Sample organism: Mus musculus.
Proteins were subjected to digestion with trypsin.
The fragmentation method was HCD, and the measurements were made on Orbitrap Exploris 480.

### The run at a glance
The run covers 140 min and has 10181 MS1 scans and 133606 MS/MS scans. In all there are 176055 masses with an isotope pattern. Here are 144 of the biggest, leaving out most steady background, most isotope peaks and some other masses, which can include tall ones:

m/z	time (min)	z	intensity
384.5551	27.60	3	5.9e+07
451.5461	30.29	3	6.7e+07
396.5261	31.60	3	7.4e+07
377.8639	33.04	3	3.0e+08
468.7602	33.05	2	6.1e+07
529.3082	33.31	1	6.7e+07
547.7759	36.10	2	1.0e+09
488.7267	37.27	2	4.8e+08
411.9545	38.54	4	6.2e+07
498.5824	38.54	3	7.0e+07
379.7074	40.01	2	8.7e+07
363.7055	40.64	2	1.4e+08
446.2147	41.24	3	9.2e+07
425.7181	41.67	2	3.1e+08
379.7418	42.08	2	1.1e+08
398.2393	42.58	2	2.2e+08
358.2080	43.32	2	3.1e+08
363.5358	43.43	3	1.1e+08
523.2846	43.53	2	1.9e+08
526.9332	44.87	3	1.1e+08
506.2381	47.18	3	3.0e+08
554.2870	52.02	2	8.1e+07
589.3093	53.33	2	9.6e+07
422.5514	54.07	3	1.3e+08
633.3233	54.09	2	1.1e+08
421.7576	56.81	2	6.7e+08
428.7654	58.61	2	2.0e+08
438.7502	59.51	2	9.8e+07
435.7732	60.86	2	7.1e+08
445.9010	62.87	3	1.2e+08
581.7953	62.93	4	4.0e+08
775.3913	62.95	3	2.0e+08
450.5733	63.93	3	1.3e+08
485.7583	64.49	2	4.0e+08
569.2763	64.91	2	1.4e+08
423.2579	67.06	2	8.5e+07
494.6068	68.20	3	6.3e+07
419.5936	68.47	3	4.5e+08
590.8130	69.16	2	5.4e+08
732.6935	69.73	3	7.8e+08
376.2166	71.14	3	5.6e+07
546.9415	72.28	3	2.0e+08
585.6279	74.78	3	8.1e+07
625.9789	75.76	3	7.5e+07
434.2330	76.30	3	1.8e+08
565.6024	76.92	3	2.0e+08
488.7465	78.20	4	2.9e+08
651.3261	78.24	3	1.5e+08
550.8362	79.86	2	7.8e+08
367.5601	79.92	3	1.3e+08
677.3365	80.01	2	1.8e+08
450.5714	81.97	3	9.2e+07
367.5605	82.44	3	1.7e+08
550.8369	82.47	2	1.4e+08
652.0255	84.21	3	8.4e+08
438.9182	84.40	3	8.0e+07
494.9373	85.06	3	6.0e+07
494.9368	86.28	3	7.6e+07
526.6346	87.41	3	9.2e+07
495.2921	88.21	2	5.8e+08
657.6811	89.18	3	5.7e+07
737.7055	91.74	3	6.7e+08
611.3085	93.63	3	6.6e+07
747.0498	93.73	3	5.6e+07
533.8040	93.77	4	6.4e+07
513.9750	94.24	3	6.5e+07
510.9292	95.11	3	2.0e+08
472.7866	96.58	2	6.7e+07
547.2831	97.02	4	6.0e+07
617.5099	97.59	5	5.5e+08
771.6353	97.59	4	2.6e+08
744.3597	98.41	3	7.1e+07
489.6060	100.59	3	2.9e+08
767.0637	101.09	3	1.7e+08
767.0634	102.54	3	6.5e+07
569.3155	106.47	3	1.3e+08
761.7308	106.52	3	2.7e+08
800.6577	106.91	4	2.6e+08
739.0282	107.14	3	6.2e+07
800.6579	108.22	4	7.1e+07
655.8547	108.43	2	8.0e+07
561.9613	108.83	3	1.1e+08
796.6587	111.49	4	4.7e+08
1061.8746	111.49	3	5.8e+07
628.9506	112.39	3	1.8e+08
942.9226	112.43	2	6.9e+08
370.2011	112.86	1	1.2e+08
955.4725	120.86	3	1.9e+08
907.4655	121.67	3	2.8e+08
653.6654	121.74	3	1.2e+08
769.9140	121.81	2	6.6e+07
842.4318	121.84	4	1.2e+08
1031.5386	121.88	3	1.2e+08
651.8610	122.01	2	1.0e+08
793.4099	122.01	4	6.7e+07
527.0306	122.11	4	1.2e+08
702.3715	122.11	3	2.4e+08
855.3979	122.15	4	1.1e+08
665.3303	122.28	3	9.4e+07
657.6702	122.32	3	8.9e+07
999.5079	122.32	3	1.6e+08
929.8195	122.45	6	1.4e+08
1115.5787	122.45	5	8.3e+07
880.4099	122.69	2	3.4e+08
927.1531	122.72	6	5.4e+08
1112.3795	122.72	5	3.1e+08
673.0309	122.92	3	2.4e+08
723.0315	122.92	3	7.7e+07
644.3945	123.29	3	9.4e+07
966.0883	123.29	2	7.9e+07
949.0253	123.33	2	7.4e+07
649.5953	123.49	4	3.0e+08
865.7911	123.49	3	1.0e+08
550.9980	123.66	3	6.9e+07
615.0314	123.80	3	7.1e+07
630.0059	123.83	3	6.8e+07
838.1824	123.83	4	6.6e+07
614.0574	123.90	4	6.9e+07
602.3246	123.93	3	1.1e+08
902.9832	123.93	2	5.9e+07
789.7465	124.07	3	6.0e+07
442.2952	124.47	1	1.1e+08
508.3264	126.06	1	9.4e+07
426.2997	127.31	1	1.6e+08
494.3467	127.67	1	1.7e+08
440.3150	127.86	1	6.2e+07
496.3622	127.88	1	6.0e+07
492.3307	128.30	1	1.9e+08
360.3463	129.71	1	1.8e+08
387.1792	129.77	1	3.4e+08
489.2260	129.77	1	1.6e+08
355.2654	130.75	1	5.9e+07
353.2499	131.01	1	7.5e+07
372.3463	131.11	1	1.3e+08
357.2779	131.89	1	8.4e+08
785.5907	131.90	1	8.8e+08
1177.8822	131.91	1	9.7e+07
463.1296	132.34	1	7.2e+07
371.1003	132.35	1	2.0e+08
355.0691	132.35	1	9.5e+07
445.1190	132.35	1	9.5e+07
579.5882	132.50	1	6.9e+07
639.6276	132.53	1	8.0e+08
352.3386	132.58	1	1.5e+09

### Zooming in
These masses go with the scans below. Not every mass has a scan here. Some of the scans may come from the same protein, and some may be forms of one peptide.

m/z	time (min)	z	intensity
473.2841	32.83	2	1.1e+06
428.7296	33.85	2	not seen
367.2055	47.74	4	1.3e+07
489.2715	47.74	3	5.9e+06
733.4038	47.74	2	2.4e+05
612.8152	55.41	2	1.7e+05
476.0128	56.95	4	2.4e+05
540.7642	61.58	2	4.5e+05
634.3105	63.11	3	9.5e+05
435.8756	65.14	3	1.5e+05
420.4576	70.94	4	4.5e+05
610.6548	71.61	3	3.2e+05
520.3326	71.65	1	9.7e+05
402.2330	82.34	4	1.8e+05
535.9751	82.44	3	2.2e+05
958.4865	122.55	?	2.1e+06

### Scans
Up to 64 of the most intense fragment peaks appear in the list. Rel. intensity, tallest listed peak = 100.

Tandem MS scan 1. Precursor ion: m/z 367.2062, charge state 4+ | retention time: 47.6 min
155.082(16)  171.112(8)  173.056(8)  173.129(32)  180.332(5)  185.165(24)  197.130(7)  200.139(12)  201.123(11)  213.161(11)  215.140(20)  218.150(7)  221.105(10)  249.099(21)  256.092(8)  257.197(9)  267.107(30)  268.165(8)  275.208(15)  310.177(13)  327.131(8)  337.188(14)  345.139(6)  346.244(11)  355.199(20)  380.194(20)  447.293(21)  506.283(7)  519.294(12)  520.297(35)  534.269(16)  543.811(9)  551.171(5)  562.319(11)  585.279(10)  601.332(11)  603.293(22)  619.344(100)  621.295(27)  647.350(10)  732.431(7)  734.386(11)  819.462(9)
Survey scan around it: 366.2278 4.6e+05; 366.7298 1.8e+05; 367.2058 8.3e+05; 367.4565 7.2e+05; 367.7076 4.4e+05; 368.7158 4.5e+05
Annotation: 275.208 -> y2, 346.244 -> y3, 447.293 -> y4, 562.319 -> y5, 619.344 -> y6, 310.177 -> y6^2, 732.431 -> y7, 819.462 -> y8, 543.811 -> y11^2, 380.194 -> b3, 534.269 -> b5, 647.350 -> b6, 734.386 -> b7, 257.197 -> y2-H2O, 601.332 -> y6-H2O, 215.140 -> a2, 155.082 -> internal PG, 171.112 -> internal GL, 173.056 -> internal GD, 173.129 -> internal LS-CO, 200.139 -> internal AK, 201.123 -> internal LS, 249.099 -> internal EH-H2O, 267.107 -> internal EH, 268.165 -> internal PGL, 345.139 -> internal GDTA, 355.199 -> internal PGLS
Best match: IEHPGLSIGDTAKK [high, 99%]

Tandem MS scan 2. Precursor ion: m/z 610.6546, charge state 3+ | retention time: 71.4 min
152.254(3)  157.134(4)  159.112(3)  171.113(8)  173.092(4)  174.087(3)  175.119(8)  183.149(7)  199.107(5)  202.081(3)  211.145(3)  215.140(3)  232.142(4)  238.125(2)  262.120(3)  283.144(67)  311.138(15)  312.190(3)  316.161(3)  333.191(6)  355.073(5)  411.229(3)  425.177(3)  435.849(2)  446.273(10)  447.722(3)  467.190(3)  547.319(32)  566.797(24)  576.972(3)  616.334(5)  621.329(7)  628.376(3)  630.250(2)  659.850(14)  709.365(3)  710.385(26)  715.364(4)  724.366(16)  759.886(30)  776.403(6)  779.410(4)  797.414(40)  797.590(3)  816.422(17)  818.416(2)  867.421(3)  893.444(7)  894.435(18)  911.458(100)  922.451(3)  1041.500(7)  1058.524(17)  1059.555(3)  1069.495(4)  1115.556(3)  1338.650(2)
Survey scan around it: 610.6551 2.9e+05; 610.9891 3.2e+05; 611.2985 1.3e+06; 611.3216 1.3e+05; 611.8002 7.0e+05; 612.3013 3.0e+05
Annotation: 175.119 -> y1, 566.797 -> y10^2, 616.334 -> y11^2, 659.850 -> y12^2, 724.366 -> y13^2, 759.886 -> y14^2, 816.422 -> y15^2, 576.972 -> y16^3, 199.107 -> b2, 312.190 -> b3, 1115.556 -> y10-NH3, 715.364 -> y13-H2O^2, 171.113 -> a2
Best match: TPLAESVPYGEAVANRR [fairly high, 90%]
Probably co-isolated: YFNSYTLTGR (2+), giving 232.142 -> y2, 311.138 -> b2, 446.273 -> y4, 547.319 -> y5, 710.385 -> y6, 797.414 -> y7, 911.458 -> y8, 1058.524 -> y9

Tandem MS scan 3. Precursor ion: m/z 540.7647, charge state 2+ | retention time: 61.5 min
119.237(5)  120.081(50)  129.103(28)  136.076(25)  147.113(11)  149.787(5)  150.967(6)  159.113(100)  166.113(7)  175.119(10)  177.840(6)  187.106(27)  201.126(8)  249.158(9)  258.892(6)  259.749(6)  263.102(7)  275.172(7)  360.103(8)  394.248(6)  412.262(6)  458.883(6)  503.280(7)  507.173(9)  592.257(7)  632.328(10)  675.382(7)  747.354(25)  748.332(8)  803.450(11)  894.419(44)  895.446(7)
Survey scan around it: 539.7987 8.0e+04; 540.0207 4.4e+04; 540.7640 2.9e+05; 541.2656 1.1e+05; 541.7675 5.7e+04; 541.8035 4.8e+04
Annotation: 147.113 -> y1, 275.172 -> y2, 503.280 -> y4, 632.328 -> y5, 747.354 -> y6, 894.419 -> y7, 187.106 -> b2, 129.103 -> y1-H2O, 159.113 -> a2, 263.102 -> internal FD, 360.103 -> internal DED, 507.173 -> internal FDED, 120.081 -> imm F
Best match: SVFDEDLQK [high, 99%]

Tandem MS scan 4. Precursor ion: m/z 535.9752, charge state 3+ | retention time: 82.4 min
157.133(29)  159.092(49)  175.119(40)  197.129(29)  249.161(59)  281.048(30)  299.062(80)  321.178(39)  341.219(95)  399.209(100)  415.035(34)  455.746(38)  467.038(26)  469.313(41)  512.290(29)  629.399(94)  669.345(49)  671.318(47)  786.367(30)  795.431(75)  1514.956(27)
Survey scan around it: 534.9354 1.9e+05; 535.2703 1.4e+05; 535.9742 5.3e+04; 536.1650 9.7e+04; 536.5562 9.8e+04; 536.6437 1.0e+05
Annotation: 341.219 -> y3, 669.345 -> b5, 399.209 -> b6^2, 455.746 -> b7^2, 512.290 -> b8^2
Best match: LDRFHQLLLEPPK [fairly high, 90%]

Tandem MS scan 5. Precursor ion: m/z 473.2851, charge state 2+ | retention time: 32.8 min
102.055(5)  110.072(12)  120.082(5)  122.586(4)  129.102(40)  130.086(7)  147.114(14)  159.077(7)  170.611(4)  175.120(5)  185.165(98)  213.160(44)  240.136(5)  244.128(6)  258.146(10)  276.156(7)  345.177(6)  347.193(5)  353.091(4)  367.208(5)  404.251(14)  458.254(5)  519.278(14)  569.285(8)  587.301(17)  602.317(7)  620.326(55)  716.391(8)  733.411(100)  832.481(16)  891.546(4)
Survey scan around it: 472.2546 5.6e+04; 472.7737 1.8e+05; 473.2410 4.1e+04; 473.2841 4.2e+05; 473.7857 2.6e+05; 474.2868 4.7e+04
Annotation: 147.114 -> y1, 276.156 -> y2, 404.251 -> y3, 519.278 -> y4, 620.326 -> y5, 733.411 -> y6, 367.208 -> y6^2, 832.481 -> y7, 213.160 -> b2, 129.102 -> y1-H2O, 130.086 -> y1-NH3, 258.146 -> y2-H2O, 602.317 -> y5-H2O, 185.165 -> a2, 244.128 -> internal DK, 345.177 -> internal TDK, 102.055 -> imm E
Best match: LVITDKEK [high, 99%]

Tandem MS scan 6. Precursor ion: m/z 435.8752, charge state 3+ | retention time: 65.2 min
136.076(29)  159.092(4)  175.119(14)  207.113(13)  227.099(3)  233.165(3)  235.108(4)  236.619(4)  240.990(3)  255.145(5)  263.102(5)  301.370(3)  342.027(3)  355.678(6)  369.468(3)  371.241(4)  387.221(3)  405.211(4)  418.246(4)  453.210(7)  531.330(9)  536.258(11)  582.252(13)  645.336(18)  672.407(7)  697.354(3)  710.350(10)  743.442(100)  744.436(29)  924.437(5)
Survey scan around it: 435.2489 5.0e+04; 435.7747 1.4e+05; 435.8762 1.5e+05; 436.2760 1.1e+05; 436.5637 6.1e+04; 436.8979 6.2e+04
Annotation: 175.119 -> y1, 453.210 -> y3, 582.252 -> y4, 710.350 -> y5, 355.678 -> y5^2, 405.211 -> y6^2, 924.437 -> y7, 536.258 -> y8^2, 235.108 -> b2, 207.113 -> a2, 136.076 -> imm Y
Best match: AYFDVKEYDR [high, 99%]

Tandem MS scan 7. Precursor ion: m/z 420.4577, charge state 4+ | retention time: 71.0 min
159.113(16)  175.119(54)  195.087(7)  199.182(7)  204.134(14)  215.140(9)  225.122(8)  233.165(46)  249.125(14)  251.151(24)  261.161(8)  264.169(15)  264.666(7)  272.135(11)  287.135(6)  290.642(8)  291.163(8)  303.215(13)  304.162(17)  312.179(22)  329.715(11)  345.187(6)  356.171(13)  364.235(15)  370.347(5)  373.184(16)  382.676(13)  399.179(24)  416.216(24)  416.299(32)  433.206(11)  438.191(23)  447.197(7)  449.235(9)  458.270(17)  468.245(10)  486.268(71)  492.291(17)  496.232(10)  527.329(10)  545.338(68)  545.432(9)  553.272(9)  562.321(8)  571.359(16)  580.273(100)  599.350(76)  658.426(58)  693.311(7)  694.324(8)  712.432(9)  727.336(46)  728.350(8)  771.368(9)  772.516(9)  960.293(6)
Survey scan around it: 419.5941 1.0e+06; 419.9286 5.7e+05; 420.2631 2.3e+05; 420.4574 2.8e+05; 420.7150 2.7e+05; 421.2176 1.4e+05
Annotation: 175.119 -> y1, 312.179 -> y2, 449.235 -> y3, 225.122 -> y3^2, 693.311 -> y5, 382.676 -> y6^2, 447.197 -> y7^2, 251.151 -> b2, 364.235 -> b3, 492.291 -> b4, 438.191 -> y7-H2O^2
Best match: LHIQFFEADEHHR [high, 99%]
Probably co-isolated: GHFGPINSVAFHPDGK (4+), giving 195.087 -> b2, 204.134 -> y2, 399.179 -> b4, 416.216 -> y4, 496.232 -> b5, 553.272 -> y5

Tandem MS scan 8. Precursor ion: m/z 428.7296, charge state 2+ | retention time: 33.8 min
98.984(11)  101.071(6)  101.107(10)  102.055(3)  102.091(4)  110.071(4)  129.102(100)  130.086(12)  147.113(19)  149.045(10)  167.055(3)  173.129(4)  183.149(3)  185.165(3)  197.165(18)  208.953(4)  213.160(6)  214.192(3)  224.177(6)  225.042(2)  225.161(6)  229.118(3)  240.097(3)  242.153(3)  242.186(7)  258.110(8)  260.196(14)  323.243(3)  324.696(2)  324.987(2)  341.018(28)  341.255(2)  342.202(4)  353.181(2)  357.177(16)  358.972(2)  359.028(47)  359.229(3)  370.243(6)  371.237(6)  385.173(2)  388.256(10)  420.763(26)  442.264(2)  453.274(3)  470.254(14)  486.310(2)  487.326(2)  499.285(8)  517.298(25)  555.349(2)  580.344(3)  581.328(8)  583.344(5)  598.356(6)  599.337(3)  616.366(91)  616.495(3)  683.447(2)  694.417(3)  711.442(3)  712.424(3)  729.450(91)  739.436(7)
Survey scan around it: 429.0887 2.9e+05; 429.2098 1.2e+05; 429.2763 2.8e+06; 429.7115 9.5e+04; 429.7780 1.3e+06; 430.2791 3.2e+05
Annotation: nothing assigned
Best match: unassigned

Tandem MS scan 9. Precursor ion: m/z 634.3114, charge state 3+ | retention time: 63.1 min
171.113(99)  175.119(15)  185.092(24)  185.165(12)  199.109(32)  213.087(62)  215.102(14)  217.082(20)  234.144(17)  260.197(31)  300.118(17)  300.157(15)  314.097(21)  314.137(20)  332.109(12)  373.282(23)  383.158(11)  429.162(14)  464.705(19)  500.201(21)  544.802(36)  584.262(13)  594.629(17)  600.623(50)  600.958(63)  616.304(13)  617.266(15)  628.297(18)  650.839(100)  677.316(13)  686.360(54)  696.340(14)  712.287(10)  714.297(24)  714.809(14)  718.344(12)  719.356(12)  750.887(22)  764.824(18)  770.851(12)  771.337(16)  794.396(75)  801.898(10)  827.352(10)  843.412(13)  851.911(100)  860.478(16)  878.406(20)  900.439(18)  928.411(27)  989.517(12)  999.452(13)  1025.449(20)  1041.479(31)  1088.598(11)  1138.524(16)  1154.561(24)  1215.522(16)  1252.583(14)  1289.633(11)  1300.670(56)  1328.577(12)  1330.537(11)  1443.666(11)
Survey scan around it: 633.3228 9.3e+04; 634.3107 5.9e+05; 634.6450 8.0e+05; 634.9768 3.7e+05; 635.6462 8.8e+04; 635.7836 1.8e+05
Annotation: 260.197 -> y2, 373.282 -> y3, 860.478 -> y7, 989.517 -> y8, 1088.598 -> y9, 544.802 -> y9^2, 1300.670 -> y11, 650.839 -> y11^2, 686.360 -> y12^2, 750.887 -> y13^2, 794.396 -> y14^2, 851.911 -> y15^2, 900.439 -> y16^2, 600.623 -> y16^3, 199.109 -> b2, 314.137 -> b3, 764.824 -> b14^2, 383.158 -> b4-H2O, 171.113 -> a2, 628.297 -> parent-H2O^3, 185.092 -> internal PD-CO, 213.087 -> internal PD, 215.102 -> internal DV, 217.082 -> internal SE, 300.118 -> internal PDS, 314.097 -> internal DSE-H2O, 332.109 -> internal DSE, 429.162 -> internal PDSE, 500.201 -> internal PDSEA, 600.958 -> y16^3 M+1
Best match: TPDSEAPDVESREDLIK [high, 99%]

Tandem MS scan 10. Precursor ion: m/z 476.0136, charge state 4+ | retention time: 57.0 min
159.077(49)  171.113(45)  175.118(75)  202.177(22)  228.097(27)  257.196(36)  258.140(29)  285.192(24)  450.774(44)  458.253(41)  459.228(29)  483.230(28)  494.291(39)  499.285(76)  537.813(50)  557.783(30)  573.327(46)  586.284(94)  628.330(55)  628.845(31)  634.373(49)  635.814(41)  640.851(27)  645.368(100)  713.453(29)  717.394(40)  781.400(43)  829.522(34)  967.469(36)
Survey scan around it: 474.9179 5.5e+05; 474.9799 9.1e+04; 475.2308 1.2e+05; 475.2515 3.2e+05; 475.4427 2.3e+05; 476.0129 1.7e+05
Annotation: 829.522 -> y7, 450.774 -> y8^2, 494.291 -> y9^2, 537.813 -> y10^2, 573.327 -> y11^2, 285.192 -> b3, 499.285 -> b5, 628.330 -> b6, 628.845 -> y12-NH3^2, 257.196 -> a3
Best match: KGVVDEQASSAALKEQLK [fairly high, 90%]

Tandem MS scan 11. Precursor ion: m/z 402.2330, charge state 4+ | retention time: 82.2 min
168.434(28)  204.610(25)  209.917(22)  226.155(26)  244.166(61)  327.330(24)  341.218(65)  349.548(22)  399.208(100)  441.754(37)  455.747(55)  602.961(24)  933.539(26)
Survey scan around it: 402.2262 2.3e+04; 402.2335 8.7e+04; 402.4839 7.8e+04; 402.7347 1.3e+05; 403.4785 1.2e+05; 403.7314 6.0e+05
The same neutral mass as scan 4, at another charge and at about the same time. Recurring here: scan 4's b6^2, b7^2 and y3.
Annotation: 244.166 -> y2, 341.218 -> y3, 399.208 -> b6^2, 455.747 -> b7^2, 226.155 -> y2-H2O
Best match: LDRFHQLLLEPPK [fairly high, 90%]

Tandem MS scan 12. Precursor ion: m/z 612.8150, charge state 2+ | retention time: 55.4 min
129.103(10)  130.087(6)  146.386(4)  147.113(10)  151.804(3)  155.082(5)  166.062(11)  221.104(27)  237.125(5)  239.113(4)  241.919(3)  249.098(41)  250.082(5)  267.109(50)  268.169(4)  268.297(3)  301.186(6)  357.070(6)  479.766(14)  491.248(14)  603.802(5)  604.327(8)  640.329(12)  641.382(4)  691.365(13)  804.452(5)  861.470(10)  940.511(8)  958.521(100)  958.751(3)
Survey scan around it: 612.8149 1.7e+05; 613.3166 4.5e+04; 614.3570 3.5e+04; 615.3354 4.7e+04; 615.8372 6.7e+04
Annotation: 147.113 -> y1, 491.248 -> y5, 604.327 -> y6, 691.365 -> y7, 804.452 -> y8, 861.470 -> y9, 958.521 -> y10, 479.766 -> y10^2, 267.109 -> b2, 129.103 -> y1-H2O, 130.087 -> y1-NH3, 301.186 -> y3-H2O, 940.511 -> y10-H2O, 249.098 -> b2-H2O, 239.113 -> a2, 155.082 -> internal PG, 268.169 -> internal PGL
Best match: EHPGLSIGDTAK [high, 99%]

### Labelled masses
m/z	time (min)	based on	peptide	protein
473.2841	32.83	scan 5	LVITDKEK	Rpl38
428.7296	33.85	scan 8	unassigned	-
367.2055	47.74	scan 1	IEHPGLSIGDTAKK	Hmgb2
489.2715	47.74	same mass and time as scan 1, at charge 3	IEHPGLSIGDTAKK	Hmgb2
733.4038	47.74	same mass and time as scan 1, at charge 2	IEHPGLSIGDTAKK	Hmgb2
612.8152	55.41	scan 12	EHPGLSIGDTAK	Hmgb2
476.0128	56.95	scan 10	KGVVDEQASSAALKEQLK	Ppp1r21
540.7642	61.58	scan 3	SVFDEDLQK	Ppp1r21
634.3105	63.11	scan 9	TPDSEAPDVESREDLIK	Ppp1r21
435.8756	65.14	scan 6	AYFDVKEYDR	Cdc23
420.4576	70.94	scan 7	LHIQFFEADEHHR	Ppp1r21
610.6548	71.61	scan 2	TPLAESVPYGEAVANRR	Ppp1r21
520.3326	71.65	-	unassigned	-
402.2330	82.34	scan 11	LDRFHQLLLEPPK	Ppp6r1
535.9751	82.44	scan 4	LDRFHQLLLEPPK	Ppp6r1
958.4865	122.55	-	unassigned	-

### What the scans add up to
- Scans 1 and 12: 2 peptides of High mobility group protein B2 (Hmgb2, P30681). These scans cover residues 115-128 of its 210 residues.
- Scans 2, 3, 7, 9 and 10: 5 peptides of Protein phosphatase 1 regulatory subunit 21 (Ppp1r21, Q3TDD9). These scans cover residues 29-46, 106-114, 122-134, 533-549 and 652-668 of its 780 residues.